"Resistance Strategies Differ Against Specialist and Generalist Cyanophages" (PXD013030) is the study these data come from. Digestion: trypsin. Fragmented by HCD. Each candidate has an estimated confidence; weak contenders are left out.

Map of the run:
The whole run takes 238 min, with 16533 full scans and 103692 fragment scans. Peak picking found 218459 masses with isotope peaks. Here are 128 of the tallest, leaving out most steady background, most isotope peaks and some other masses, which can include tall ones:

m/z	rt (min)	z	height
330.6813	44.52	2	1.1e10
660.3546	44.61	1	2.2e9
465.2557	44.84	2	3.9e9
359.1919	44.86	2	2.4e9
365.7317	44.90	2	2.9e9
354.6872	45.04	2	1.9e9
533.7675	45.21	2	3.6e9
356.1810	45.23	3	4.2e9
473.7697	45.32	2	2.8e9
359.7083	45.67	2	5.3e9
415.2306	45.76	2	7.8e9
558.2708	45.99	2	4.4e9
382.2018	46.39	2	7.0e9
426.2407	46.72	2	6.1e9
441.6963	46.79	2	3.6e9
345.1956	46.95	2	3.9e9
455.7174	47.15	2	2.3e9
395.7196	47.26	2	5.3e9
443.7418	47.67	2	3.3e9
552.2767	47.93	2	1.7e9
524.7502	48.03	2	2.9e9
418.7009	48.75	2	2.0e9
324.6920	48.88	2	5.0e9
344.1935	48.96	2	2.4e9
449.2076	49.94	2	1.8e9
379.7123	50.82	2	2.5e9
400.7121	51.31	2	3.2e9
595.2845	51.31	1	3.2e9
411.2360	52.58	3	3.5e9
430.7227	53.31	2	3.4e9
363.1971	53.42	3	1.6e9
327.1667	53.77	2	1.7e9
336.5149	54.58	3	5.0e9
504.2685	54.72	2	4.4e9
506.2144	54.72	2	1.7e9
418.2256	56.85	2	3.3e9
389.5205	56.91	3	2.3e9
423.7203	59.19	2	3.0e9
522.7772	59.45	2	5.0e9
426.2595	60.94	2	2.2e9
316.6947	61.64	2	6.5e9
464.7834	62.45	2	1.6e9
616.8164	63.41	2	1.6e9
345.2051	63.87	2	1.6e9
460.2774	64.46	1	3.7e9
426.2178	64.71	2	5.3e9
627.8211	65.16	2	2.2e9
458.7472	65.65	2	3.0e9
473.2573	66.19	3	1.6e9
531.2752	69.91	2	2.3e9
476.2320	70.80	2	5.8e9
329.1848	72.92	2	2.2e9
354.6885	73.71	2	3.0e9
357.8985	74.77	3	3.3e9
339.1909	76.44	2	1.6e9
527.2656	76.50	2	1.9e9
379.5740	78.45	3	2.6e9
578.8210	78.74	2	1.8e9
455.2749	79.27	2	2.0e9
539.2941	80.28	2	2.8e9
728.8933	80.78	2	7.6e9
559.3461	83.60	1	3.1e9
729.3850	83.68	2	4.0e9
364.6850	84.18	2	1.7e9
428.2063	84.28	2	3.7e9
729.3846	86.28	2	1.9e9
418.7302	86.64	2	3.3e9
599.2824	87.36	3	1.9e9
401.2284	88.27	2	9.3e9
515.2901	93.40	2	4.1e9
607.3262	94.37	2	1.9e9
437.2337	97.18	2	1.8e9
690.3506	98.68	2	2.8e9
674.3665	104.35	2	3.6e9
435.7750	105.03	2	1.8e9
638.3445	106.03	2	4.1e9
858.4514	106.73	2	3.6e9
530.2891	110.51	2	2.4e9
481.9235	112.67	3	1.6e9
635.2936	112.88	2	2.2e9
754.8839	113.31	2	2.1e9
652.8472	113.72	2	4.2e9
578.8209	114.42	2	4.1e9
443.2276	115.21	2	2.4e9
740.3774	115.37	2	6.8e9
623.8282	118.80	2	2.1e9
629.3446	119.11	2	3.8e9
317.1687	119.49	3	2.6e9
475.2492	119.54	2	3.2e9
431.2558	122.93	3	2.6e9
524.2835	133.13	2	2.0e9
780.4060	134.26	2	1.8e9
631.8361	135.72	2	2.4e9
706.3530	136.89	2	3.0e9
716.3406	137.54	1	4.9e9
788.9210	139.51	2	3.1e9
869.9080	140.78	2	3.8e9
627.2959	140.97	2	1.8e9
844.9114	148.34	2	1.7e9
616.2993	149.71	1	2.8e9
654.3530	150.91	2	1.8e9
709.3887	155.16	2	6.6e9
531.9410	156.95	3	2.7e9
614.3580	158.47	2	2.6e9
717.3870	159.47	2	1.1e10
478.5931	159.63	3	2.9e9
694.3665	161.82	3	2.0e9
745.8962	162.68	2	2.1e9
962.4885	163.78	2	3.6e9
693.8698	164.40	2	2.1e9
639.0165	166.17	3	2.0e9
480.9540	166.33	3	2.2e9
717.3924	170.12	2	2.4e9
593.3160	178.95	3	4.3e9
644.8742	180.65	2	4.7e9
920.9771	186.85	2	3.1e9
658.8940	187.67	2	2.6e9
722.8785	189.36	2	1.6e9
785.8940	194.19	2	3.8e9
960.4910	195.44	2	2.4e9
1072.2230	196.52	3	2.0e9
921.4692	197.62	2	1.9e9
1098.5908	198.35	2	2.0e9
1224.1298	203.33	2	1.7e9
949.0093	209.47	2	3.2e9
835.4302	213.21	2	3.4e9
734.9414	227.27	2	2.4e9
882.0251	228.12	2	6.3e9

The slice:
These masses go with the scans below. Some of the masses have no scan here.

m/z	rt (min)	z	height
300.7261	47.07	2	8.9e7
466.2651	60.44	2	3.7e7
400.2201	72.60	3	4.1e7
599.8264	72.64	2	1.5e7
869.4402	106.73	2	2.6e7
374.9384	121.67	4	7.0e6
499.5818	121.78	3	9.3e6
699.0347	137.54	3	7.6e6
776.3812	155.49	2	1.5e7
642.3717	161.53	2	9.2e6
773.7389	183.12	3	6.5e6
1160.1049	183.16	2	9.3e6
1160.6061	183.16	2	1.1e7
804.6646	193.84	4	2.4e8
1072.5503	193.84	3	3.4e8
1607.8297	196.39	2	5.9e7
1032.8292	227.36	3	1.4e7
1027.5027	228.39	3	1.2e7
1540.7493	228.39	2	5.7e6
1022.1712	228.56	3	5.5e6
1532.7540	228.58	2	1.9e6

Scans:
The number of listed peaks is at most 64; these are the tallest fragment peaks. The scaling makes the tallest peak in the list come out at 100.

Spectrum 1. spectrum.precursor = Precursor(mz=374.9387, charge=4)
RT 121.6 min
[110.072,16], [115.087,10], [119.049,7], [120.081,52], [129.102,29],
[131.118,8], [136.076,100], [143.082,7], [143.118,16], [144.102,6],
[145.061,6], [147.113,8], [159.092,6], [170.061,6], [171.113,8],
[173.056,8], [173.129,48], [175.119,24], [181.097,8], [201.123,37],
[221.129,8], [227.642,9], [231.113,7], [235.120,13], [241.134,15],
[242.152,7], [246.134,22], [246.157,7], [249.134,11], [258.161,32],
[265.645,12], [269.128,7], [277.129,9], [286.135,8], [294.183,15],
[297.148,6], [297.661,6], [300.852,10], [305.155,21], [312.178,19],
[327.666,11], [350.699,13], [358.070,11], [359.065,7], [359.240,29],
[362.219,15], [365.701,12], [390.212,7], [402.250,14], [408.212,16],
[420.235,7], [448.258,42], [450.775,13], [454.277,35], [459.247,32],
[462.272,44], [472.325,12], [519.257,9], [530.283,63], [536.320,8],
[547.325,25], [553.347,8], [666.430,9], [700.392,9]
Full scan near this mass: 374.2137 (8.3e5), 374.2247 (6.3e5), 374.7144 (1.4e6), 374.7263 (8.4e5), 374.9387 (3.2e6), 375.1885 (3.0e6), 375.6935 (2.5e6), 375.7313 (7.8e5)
Putative IDs:
#1 AKDGFYDGLAFHR | 0.99
Peak assignments:
  110.072 imm. H
  120.081 imm. F
  136.076 imm. Y
  175.119 y1
  242.152 internal GLA
  265.645 y4 2+
  312.178 y2
  350.699 y6 2+
  408.212 y7 2+
  459.247 y3
  519.257 b5
  530.283 y4
  700.392 y6

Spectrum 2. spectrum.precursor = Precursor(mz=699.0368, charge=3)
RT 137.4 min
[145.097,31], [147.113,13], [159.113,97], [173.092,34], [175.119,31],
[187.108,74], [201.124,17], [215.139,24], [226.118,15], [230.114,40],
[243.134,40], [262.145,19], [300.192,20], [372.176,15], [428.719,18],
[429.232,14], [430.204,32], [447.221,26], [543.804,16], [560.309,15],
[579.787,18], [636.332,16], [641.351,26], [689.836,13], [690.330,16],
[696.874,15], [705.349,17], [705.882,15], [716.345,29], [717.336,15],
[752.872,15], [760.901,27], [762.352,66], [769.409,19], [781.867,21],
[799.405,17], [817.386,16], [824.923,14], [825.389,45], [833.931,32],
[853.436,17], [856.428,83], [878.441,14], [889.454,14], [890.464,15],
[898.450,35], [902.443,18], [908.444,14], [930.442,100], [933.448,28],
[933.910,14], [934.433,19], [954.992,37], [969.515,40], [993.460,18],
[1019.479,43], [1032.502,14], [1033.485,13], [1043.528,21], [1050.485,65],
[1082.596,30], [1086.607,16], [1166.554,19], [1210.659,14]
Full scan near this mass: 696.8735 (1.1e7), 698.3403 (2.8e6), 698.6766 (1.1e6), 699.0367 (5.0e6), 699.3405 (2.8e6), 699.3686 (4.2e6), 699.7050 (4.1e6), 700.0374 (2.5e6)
Putative IDs:
#1 SVLEEQQAQLIGGHTLESR | 0.90
Peak assignments:
  159.113 a2
  175.119 y1
  187.108 b2
  300.192 b3
  372.176 internal LEE
  428.719 y8 2+
  429.232 b4
  641.351 y12 2+
  760.901 y14-NH3 2+
  769.409 y14 2+
  799.405 y7
  824.923 y15-H2O 2+
  833.931 y15 2+
  856.428 y8
  889.454 y16-H2O 2+
  898.450 y16 2+
  954.992 y17 2+
  969.515 y9
  1082.596 y10
  1210.659 y11

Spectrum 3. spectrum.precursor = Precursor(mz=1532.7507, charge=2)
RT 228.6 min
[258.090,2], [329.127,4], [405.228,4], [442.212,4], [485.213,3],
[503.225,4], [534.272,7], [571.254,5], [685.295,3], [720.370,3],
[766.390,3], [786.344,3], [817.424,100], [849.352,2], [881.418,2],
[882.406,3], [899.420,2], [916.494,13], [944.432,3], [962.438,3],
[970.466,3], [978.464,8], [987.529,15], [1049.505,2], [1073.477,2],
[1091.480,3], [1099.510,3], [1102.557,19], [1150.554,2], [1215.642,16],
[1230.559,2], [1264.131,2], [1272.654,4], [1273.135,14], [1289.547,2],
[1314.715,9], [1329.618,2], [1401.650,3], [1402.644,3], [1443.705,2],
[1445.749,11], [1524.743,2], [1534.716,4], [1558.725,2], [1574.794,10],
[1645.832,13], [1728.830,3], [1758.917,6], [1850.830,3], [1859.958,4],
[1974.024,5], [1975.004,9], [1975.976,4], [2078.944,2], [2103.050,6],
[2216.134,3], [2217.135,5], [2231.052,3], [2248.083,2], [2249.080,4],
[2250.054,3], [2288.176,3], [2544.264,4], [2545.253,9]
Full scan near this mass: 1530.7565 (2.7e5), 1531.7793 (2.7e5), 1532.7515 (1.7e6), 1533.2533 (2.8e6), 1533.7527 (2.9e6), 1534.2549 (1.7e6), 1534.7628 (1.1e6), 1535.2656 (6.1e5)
Putative IDs:
#1 GTSFGAPC(+57.02)ALENTLAEMVIDAVPSVEMVR | 0.99
Peak assignments:
  258.090 internal PC(+57.02)
  329.127 internal APC(+57.02)
  405.228 y3
  442.212 internal PC(+57.02)AL
  503.225 b6-H2O
  534.272 y4
  571.254 internal PC(+57.02)ALE
  685.295 internal PC(+57.02)ALEN
  720.370 y6
  817.424 y7
  849.352 b9
  916.494 y8
  944.432 b10-H2O
  962.438 b10
  987.529 y9
  1073.477 b11-H2O
  1091.480 b11
  1102.557 y10
  1215.642 y11
  1264.131 y23-NH3 2+
  1289.547 b13-NH3
  1314.715 y12
  1401.650 b14-H2O
  1402.644 b14-NH3
  1445.749 y13
  1574.794 y14
  1645.832 y15
  1758.917 y16
  1859.958 y17
  1974.024 y18
  2103.050 y19
  2216.134 y20
  2217.135 y20 isotope
  2231.052 b22-NH3
  2248.083 b22
  2249.080 b22 isotope
  2544.264 y23
  2545.253 y23 isotope

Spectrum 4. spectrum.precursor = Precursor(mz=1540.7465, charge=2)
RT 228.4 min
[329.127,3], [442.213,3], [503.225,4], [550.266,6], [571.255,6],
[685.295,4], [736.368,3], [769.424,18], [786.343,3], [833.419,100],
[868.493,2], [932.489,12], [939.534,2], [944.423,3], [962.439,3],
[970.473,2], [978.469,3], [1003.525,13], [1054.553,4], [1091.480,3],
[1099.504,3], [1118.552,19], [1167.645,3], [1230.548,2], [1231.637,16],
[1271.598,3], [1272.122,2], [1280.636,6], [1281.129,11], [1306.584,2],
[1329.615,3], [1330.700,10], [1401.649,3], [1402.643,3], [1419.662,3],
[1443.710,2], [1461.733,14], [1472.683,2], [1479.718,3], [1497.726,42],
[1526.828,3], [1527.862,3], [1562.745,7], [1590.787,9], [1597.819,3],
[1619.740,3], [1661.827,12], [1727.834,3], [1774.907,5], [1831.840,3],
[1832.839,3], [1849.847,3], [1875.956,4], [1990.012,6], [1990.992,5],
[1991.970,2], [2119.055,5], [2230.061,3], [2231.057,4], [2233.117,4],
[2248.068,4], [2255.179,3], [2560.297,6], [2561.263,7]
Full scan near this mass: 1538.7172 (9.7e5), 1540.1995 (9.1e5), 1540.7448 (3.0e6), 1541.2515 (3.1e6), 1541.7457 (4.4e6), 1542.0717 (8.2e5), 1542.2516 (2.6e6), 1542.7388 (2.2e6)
Compared with scan 3, the neutral mass is about 15.99 Da heavier. Shared peaks include scan 3's b10, b11 and b22. Shifted by that mass: that scan's y4 to 550.266, y6 to 736.368, y7 to 833.419, y8 to 932.489, y9 to 1003.525.
Putative IDs:
#1 GTSFGAPC(+57.02)ALENTLAEMVIDAVPSVEM(+15.99)VR | 0.99
Peak assignments:
  329.127 internal APC(+57.02)
  442.213 internal PC(+57.02)AL
  503.225 b6-H2O
  550.266 y4
  571.255 internal PC(+57.02)ALE
  685.295 internal PC(+57.02)ALEN
  736.368 y6
  769.424 y7-CH4SO
  833.419 y7
  868.493 y8-CH4SO
  932.489 y8
  944.423 b10-H2O
  962.439 b10
  1003.525 y9
  1054.553 y10-CH4SO
  1091.480 b11
  1118.552 y10
  1167.645 y11-CH4SO
  1231.637 y11
  1272.122 y23-NH3 2+
  1280.636 y23 2+
  1281.129 y23 2+ isotope
  1306.584 b13
  1330.700 y12
  1401.649 b14-H2O
  1402.643 b14-NH3
  1419.662 b14
  1461.733 y13
  1472.683 b15-H2O
  1590.787 y14
  1597.819 y15-CH4SO
  1619.740 b16
  1661.827 y15
  1774.907 y16
  1831.840 b18-H2O
  1832.839 b18-H2O isotope
  1849.847 b18
  1875.956 y17
  1990.012 y18
  2119.055 y19
  2230.061 b22-H2O
  2231.057 b22-NH3
  2248.068 b22

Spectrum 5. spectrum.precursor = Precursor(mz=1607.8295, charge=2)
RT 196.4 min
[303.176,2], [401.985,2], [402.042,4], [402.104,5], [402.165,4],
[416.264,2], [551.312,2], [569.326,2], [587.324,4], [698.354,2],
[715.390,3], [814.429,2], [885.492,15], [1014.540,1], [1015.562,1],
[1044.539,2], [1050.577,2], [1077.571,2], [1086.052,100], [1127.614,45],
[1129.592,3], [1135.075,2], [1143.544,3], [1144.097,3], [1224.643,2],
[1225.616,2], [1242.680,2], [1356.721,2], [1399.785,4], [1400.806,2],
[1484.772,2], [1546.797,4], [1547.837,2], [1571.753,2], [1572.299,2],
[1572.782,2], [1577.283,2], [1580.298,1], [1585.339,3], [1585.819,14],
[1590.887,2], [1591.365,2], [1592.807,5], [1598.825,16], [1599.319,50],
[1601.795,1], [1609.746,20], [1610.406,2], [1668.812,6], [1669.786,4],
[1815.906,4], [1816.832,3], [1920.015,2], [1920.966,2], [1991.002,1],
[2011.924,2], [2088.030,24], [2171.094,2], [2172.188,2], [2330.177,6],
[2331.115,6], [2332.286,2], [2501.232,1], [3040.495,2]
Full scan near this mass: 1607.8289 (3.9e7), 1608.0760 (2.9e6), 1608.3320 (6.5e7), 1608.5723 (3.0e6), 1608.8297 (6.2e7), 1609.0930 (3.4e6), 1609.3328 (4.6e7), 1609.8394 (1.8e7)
Putative IDs:
#1 SVVTTVVTAADAAGRFPSQNDLEAVQGNIQR | 0.90
Peak assignments:
  303.176 y2
  416.264 y3
  569.326 b6-H2O
  587.324 y5
  698.354 y6-NH3
  715.390 y6
  885.492 y8
  1014.540 y9
  1044.539 b11
  1086.052 y20 2+
  1127.614 y10
  1143.544 y21 2+
  1224.643 y11-H2O
  1225.616 y11-NH3
  1484.772 y13
  1546.797 b16
  1571.753 y14
  1598.825 precursor-H2O 2+
  1599.319 precursor-NH3 2+
  1668.812 y15
  1815.906 y16
  2088.030 b21
  2171.094 y20
  2330.177 b23
  3040.495 b30

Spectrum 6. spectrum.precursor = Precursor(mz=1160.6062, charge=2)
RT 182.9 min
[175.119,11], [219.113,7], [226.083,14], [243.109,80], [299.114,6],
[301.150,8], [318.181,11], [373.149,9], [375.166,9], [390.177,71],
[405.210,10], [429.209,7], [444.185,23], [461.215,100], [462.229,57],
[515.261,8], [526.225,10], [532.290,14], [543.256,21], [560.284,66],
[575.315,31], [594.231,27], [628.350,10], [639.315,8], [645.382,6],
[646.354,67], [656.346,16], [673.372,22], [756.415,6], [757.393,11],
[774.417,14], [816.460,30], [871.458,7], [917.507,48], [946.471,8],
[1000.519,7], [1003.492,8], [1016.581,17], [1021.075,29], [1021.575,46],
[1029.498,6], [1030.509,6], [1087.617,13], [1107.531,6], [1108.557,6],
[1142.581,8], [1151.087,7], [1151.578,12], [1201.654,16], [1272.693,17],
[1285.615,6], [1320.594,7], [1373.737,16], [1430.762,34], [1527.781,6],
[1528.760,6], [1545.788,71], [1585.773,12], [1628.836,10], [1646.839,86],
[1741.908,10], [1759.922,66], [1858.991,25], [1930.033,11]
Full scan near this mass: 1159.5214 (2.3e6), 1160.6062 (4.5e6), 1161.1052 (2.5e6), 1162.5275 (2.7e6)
Putative IDs:
#1 NQFAVLTN(+0.98)GTANAVTGIALGGSNK via the M+1 peak | 0.90
Peak assignments:
  219.113 internal FA
  226.083 b2-NH3
  243.109 b2
  318.181 internal FAV
  373.149 b3-NH3
  390.177 b3
  405.210 y4
  444.185 b4-NH3
  461.215 b4
  462.229 y5
  532.290 a5
  543.256 b5-NH3
  560.284 b5
  575.315 y6
  646.354 y7
  656.346 b6-NH3
  673.372 b6
  757.393 b7-NH3
  774.417 b7
  816.460 y9
  871.458 y19-H2O 2+
  917.507 y10
  946.471 b9
  1016.581 y11
  1029.498 b10-H2O
  1030.509 b10-H2O isotope
  1087.617 y12
  1151.087 precursor-H2O 2+
  1201.654 y13
  1272.693 y14
  1285.615 b13-H2O
  1373.737 y15
  1430.762 y16
  1527.781 y17-H2O
  1528.760 y17-NH3
  1545.788 y17
  1628.836 y18-H2O
  1646.839 y18
  1741.908 y19-H2O
  1759.922 y19
  1858.991 y20
  1930.033 y21

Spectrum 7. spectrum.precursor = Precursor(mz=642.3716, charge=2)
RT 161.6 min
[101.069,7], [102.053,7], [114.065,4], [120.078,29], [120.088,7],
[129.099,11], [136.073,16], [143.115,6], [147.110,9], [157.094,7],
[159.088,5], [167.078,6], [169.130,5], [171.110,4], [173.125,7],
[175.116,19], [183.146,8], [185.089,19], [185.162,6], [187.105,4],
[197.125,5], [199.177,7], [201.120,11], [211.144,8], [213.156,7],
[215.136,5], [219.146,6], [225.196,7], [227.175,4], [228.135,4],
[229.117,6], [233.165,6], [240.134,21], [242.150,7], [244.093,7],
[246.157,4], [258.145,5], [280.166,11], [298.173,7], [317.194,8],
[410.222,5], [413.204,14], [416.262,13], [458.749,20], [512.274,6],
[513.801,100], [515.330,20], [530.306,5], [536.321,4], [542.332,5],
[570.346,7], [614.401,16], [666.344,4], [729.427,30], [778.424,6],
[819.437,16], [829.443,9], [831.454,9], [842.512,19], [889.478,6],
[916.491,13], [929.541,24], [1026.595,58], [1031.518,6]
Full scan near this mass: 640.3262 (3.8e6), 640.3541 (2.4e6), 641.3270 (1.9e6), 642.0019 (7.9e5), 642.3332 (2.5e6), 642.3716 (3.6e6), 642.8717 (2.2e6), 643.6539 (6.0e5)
Putative IDs:
#1 GSLPSLDVVVAAR | 0.99
Peak assignments:
  211.144 internal LP
  229.117 internal LD
  240.134 b3-H2O
  242.150 internal VAA
  246.157 y2
  258.145 b3
  317.194 y3
  413.204 internal PSLD
  416.262 y4
  512.274 internal PSLDV
  513.801 y10 2+
  515.330 y5
  570.346 y11 2+
  614.401 y6
  729.427 y7
  842.512 y8
  929.541 y9
  1026.595 y10

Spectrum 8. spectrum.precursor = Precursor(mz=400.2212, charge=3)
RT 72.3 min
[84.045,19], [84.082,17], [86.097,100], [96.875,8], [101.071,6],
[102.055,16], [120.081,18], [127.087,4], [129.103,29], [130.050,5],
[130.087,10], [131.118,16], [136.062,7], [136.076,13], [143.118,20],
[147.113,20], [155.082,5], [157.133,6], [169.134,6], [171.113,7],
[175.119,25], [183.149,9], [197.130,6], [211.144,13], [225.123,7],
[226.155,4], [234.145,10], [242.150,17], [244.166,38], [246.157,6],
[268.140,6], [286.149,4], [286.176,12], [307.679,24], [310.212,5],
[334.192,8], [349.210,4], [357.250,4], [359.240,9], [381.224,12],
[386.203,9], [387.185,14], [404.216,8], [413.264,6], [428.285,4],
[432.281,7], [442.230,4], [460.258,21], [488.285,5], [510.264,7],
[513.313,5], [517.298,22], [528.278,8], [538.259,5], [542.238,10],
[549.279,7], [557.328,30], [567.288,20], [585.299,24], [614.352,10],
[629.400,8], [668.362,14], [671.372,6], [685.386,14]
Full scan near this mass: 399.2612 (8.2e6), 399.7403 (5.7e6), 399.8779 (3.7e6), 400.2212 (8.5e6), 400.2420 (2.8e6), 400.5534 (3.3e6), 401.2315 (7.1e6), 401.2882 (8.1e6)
Putative IDs:
#1 ERLEGPLQEK | 0.99
Peak assignments:
  84.045 imm. E-H2O
  84.082 imm. K-NH3
  86.097 imm. L/I
  101.071 imm. Q
  102.055 a1
  129.103 y1-H2O
  130.087 y1-NH3
  147.113 y1
  268.140 b2-H2O
  286.149 b2
  307.679 y5 2+
  381.224 b3-H2O
  386.203 y3-H2O
  387.185 y3-NH3
  404.216 y3
  510.264 b4-H2O
  517.298 y4
  528.278 b4
  567.288 b5-H2O
  585.299 b5
  614.352 y5
  671.372 y6

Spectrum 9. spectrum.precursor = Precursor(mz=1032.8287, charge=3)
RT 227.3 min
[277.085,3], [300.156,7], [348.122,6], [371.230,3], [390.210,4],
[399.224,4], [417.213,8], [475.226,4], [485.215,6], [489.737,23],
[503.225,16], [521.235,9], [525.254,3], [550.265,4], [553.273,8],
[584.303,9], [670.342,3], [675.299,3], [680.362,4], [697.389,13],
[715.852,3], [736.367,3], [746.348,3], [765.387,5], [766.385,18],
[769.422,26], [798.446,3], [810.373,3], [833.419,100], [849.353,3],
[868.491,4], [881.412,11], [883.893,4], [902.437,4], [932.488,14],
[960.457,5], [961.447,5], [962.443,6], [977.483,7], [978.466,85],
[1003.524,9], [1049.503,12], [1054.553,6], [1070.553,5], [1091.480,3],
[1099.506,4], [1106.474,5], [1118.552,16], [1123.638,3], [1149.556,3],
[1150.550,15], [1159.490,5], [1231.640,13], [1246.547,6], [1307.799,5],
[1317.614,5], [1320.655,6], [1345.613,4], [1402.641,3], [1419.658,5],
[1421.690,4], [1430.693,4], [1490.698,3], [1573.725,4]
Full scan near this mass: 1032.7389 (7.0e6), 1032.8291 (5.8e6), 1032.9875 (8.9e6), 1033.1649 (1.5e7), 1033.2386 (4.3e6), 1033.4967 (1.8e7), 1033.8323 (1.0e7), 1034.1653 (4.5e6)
Compared with scan 4, this peptide measures about 15.99 Da heavier. Shared peaks include scan 4's b14, y4, y6, y7, y8, y9, y10 and y11.
Putative IDs:
#1 GTSFGAPC(+57.02)ALENTLAEM(+15.99)VIDAVPSVEM(+15.99)VR | 0.90
Peak assignments:
  300.156 internal IDA
  348.122 internal AEM(+15.99)
  399.224 internal VIDA
  417.213 y7 2+
  475.226 internal M(+15.99)VID
  503.225 b6-H2O
  521.235 b6
  550.265 y4
  736.367 y6
  769.422 y7-CH4SO
  833.419 y7
  849.353 b9
  868.491 y8-CH4SO
  932.488 y8
  962.443 b10
  1003.524 y9
  1054.553 y10-CH4SO
  1091.480 b11
  1118.552 y10
  1231.640 y11
  1402.641 b14-NH3
  1419.658 b14
  1490.698 b15

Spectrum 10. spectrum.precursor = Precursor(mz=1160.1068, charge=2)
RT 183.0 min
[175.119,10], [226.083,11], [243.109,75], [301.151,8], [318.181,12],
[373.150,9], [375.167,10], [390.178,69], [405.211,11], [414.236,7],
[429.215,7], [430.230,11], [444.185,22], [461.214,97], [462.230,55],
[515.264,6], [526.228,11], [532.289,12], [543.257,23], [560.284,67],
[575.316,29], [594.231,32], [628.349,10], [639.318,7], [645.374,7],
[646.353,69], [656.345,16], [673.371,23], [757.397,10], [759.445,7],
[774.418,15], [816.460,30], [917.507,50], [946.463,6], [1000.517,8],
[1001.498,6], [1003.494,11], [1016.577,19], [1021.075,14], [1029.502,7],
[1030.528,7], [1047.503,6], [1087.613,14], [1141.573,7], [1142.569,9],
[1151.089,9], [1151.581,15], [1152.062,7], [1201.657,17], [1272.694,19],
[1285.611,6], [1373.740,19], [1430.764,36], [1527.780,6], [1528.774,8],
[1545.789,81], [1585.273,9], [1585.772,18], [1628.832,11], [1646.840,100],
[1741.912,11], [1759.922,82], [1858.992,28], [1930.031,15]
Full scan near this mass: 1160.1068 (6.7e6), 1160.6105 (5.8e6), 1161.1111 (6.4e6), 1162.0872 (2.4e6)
Putative IDs:
#1 NQFAVLTN(+0.98)GTANAVTGIALGGSNK | 0.98
Peak assignments:
  226.083 b2-NH3
  243.109 b2
  318.181 internal FAV
  373.150 b3-NH3
  390.178 b3
  405.211 y4
  444.185 b4-NH3
  461.214 b4
  462.230 y5
  532.289 a5
  543.257 b5-NH3
  560.284 b5
  575.316 y6
  628.349 y7-H2O
  645.374 a6
  646.353 y7
  656.345 b6-NH3
  673.371 b6
  759.445 y8
  774.418 b7
  816.460 y9
  917.507 y10
  946.463 b9
  1016.577 y11
  1029.502 b10-H2O
  1087.613 y12
  1151.089 precursor-H2O 2+
  1151.581 precursor-NH3 2+
  1201.657 y13
  1272.694 y14
  1285.611 b13-H2O
  1373.740 y15
  1430.764 y16
  1527.780 y17-H2O
  1528.774 y17-NH3
  1545.789 y17
  1628.832 y18-H2O
  1646.840 y18
  1741.912 y19-H2O
  1759.922 y19
  1858.992 y20
  1930.031 y21

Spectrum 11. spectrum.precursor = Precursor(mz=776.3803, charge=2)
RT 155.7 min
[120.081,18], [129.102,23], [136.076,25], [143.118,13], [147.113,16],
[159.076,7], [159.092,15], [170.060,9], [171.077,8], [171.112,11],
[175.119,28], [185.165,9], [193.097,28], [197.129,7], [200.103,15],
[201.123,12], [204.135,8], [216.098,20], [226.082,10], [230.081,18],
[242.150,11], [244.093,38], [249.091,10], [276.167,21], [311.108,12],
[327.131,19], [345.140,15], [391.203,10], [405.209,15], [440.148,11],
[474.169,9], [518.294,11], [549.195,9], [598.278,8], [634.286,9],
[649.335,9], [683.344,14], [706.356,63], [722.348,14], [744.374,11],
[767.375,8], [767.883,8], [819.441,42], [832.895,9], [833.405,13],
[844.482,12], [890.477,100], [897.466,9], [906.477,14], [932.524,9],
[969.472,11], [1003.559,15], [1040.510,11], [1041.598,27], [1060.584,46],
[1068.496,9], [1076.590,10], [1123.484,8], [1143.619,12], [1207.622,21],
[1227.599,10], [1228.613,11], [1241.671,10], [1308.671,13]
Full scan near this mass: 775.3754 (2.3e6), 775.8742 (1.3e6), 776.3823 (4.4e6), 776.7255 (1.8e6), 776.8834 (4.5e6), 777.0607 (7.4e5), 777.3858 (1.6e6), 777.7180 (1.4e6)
Putative IDs:
#1 NETM(+15.99)GIALGMIETR | 0.99
Peak assignments:
  143.118 internal GI-CO
  171.112 internal GI
  175.119 y1
  216.098 a2
  226.082 b2-H2O
  242.150 internal GIA
  244.093 b2
  249.091 internal TM(+15.99)
  276.167 y2
  327.131 b3-H2O
  345.140 b3
  405.209 y3
  474.169 b4-H2O
  518.294 y4
  549.195 b5
  649.335 y5
  706.356 y6
  767.375 precursor-H2O 2+
  767.883 precursor-H2O 2+ isotope
  819.441 y7
  890.477 y8
  1003.559 y9
  1060.584 y10
  1143.619 y11-CH4SO
  1207.622 y11
  1308.671 y12

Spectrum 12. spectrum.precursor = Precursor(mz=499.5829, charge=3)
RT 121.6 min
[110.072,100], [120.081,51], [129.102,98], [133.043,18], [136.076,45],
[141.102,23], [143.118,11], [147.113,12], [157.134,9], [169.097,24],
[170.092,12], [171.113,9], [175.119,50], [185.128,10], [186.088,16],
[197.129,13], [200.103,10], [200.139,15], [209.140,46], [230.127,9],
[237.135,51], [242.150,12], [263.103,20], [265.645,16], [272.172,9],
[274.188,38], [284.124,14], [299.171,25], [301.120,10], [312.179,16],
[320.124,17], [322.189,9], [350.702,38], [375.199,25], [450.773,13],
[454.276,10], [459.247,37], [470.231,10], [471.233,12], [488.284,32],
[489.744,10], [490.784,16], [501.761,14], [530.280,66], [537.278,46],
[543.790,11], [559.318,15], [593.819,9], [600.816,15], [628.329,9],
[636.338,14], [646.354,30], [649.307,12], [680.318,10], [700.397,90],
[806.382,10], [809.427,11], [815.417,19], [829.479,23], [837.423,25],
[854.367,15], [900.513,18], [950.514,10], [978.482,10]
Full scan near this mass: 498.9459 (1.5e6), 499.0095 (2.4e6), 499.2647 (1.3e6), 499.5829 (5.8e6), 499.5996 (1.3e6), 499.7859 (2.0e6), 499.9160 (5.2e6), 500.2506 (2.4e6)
The same neutral mass as scan 1, at another charge and at about the same time. Recurring here: scan 1's y1, y2, y3, y4, y4 2+, y6 and y6 2+.
Putative IDs:
#1 AKDGFYDGLAFHR | 0.99
Peak assignments:
  110.072 imm. H
  120.081 imm. F
  136.076 imm. Y
  143.118 internal GL-CO
  157.134 internal LA-CO
  171.113 internal GL
  175.119 y1
  185.128 internal LA
  200.139 b2
  230.127 y3 2+
  242.150 internal GLA
  265.645 y4 2+
  312.179 y2
  320.124 internal DGF
  322.189 y5 2+
  350.702 y6 2+
  459.247 y3
  489.744 y8 2+
  530.280 y4
  649.307 y11 2+
  700.397 y6
  815.417 y7
  854.367 b8
  978.482 y8

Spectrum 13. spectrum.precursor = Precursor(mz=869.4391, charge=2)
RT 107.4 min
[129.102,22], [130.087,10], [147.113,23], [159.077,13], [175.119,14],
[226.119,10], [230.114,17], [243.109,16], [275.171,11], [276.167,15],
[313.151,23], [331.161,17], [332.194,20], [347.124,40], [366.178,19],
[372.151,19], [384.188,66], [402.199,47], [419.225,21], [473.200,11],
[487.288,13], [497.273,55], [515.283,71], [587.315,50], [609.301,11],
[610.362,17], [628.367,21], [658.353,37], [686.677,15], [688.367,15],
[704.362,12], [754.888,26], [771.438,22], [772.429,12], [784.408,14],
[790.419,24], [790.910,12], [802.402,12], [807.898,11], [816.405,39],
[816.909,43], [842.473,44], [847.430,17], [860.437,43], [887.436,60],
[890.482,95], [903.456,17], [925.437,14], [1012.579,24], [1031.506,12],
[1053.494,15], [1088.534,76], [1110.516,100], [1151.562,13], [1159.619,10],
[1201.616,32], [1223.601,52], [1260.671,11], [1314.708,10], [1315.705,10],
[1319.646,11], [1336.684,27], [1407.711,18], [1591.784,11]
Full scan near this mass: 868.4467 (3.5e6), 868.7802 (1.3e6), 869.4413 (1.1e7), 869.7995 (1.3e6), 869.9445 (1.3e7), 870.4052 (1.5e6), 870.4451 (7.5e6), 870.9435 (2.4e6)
Putative IDs: unassigned

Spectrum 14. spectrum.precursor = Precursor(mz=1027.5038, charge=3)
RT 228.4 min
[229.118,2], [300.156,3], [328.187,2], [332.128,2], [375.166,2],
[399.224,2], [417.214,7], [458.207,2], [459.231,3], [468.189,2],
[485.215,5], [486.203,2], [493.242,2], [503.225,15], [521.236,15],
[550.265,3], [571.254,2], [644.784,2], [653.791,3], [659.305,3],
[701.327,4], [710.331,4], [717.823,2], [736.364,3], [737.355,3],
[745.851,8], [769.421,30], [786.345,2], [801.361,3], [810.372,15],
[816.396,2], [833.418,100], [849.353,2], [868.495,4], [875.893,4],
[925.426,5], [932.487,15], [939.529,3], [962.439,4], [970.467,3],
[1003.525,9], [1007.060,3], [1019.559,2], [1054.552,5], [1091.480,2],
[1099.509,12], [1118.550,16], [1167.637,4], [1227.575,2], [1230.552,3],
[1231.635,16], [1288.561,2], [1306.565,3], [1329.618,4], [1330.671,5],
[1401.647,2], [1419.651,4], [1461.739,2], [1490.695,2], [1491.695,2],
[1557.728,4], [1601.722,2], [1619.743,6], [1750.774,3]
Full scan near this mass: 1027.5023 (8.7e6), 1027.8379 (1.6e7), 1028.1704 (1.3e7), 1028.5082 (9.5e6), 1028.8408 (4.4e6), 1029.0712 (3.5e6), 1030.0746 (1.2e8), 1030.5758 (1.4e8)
Same neutral mass as scan 4, at another charge and at about the same time. The peaks in common include that scan's y4, y6, y7, y8, y9, y10, y11 and y13.
Putative IDs:
#1 GTSFGAPC(+57.02)ALENTLAEMVIDAVPSVEM(+15.99)VR | 0.90
Peak assignments:
  229.118 internal ID
  300.156 internal IDA
  328.187 internal VID
  332.128 internal AEM
  375.166 b4-H2O
  399.224 internal VIDA
  417.214 y7 2+
  493.242 a6
  503.225 b6-H2O
  521.236 b6
  550.265 y4
  571.254 internal PC(+57.02)ALE
  659.305 internal PSVEM(+15.99)V
  736.364 y6
  769.421 y7-CH4SO
  816.396 y7-NH3
  833.418 y7
  849.353 b9
  932.487 y8
  939.529 y9-CH4SO
  962.439 b10
  1003.525 y9
  1054.552 y10-CH4SO
  1091.480 b11
  1118.550 y10
  1167.637 y11-CH4SO
  1231.635 y11
  1288.561 b13-H2O
  1306.565 b13
  1401.647 b14-H2O
  1419.651 b14
  1461.739 y13
  1490.695 b15
  1491.695 b15 isotope
  1601.722 b16-H2O
  1619.743 b16
  1750.774 b17

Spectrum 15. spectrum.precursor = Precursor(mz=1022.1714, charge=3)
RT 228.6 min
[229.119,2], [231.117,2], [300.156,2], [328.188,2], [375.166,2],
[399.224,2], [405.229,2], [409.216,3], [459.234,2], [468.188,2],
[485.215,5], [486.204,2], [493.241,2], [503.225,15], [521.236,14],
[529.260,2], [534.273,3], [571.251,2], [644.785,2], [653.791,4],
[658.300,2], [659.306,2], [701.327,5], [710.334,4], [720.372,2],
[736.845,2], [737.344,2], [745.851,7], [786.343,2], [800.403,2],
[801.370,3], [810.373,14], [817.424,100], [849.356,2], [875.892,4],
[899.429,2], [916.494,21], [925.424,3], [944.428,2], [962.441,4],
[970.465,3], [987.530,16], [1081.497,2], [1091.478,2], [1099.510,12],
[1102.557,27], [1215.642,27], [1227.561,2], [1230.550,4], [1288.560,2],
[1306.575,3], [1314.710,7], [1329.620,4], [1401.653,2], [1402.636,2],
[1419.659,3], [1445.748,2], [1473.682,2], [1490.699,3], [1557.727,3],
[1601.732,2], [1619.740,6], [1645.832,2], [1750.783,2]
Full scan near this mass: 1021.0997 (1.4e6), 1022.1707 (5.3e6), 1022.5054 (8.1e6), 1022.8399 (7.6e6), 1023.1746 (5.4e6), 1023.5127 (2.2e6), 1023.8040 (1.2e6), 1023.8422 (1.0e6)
The same neutral mass as scan 3, at another charge and at about the same time. Recurring here: scan 3's y7, y8, y9, y10, y11, y12, y13 and y15.
Putative IDs:
#1 GTSFGAPC(+57.02)ALENTLAEMVIDAVPSVEMVR | 0.99
Peak assignments:
  229.119 internal ID
  231.117 internal MV
  300.156 internal IDA
  328.188 internal VID
  375.166 b4-H2O
  399.224 internal VIDA
  405.229 y3
  409.216 y7 2+
  493.241 a6
  503.225 b6-H2O
  521.236 b6
  534.273 y4
  571.251 internal PC(+57.02)ALE
  720.372 y6
  800.403 y7-NH3
  817.424 y7
  849.356 b9
  916.494 y8
  944.428 b10-H2O
  962.441 b10
  987.530 y9
  1091.478 b11
  1102.557 y10
  1215.642 y11
  1288.560 b13-H2O
  1306.575 b13
  1314.710 y12
  1401.653 b14-H2O
  1402.636 b14-NH3
  1419.659 b14
  1445.748 y13
  1473.682 b15-NH3
  1490.699 b15
  1601.732 b16-H2O
  1619.740 b16
  1645.832 y15
  1750.783 b17

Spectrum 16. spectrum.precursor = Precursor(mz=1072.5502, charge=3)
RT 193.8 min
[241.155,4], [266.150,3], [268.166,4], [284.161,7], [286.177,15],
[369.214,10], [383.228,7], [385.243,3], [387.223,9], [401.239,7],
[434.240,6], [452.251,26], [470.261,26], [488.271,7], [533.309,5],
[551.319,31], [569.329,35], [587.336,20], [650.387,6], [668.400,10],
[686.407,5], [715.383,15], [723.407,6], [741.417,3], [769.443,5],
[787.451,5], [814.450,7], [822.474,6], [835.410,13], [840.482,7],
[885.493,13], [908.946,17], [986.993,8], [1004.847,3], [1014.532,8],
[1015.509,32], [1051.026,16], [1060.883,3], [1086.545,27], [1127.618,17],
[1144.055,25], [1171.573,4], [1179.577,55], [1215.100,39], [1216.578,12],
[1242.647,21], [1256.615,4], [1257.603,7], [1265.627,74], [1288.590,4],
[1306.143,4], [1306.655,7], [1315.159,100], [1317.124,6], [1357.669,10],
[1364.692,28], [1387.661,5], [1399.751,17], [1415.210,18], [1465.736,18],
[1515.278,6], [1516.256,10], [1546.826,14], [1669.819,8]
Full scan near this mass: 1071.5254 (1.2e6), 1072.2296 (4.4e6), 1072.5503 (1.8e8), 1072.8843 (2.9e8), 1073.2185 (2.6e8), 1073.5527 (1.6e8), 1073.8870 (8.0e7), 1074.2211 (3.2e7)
Compared with scan 5, the neutral mass is about 0.98 Da heavier. Shared peaks include scan 5's b16, y6, y8, y9 and y10. Shifted by that mass, divided by the ion's charge: that scan's y15 to 1669.819, y20 2+ to 1086.545, y21 2+ to 1144.055.
Putative IDs:
#1 SVVTTVVTAADAAGRFPSQN(+0.98)DLEAVQGNIQR | 0.99
Peak assignments:
  268.166 b3-H2O
  286.177 b3
  369.214 b4-H2O
  387.223 b4
  401.239 internal VVTT
  470.261 b5-H2O
  488.271 b5
  569.329 b6-H2O
  587.336 b6
  668.400 b7-H2O
  686.407 b7
  715.383 y6
  769.443 b8-H2O
  787.451 b8
  814.450 y7
  835.410 y15 2+
  840.482 b9-H2O
  885.493 y8
  908.946 y16 2+
  986.993 y17 2+
  1014.532 y9
  1015.509 y18 2+
  1051.026 y19 2+
  1086.545 y20 2+
  1127.618 y10
  1144.055 y21 2+
  1179.577 y22 2+
  1215.100 y23 2+
  1242.647 y11
  1256.615 y24-H2O 2+
  1265.627 y24 2+
  1306.143 b26-H2O 2+
  1306.655 b26-NH3 2+
  1315.159 b26 2+
  1357.669 y12
  1364.692 y26 2+
  1399.751 b15
  1415.210 y27 2+
  1465.736 y28 2+
  1515.278 y29 2+
  1546.826 b16
  1669.819 y15

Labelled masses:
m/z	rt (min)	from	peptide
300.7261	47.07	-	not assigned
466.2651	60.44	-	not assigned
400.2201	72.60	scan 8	ERLEGPLQEK
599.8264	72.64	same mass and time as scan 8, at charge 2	ERLEGPLQEK
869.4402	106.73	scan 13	not assigned
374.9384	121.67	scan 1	AKDGFYDGLAFHR
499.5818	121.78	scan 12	AKDGFYDGLAFHR
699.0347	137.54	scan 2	SVLEEQQAQLIGGHTLESR
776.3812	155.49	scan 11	NETM(+15.99)GIALGMIETR
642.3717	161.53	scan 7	GSLPSLDVVVAAR
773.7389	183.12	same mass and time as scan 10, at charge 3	NQFAVLTN(+0.98)GTANAVTGIALGGSNK
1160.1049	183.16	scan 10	NQFAVLTN(+0.98)GTANAVTGIALGGSNK
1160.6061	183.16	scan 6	NQFAVLTN(+0.98)GTANAVTGIALGGSNK via the M+1 peak
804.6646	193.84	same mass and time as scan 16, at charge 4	SVVTTVVTAADAAGRFPSQN(+0.98)DLEAVQGNIQR
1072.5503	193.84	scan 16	SVVTTVVTAADAAGRFPSQN(+0.98)DLEAVQGNIQR
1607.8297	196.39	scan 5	SVVTTVVTAADAAGRFPSQNDLEAVQGNIQR
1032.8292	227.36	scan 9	GTSFGAPC(+57.02)ALENTLAEM(+15.99)VIDAVPSVEM(+15.99)VR
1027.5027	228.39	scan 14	GTSFGAPC(+57.02)ALENTLAEMVIDAVPSVEM(+15.99)VR
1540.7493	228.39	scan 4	GTSFGAPC(+57.02)ALENTLAEMVIDAVPSVEM(+15.99)VR
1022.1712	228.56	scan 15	GTSFGAPC(+57.02)ALENTLAEMVIDAVPSVEMVR
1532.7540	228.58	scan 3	GTSFGAPC(+57.02)ALENTLAEMVIDAVPSVEMVR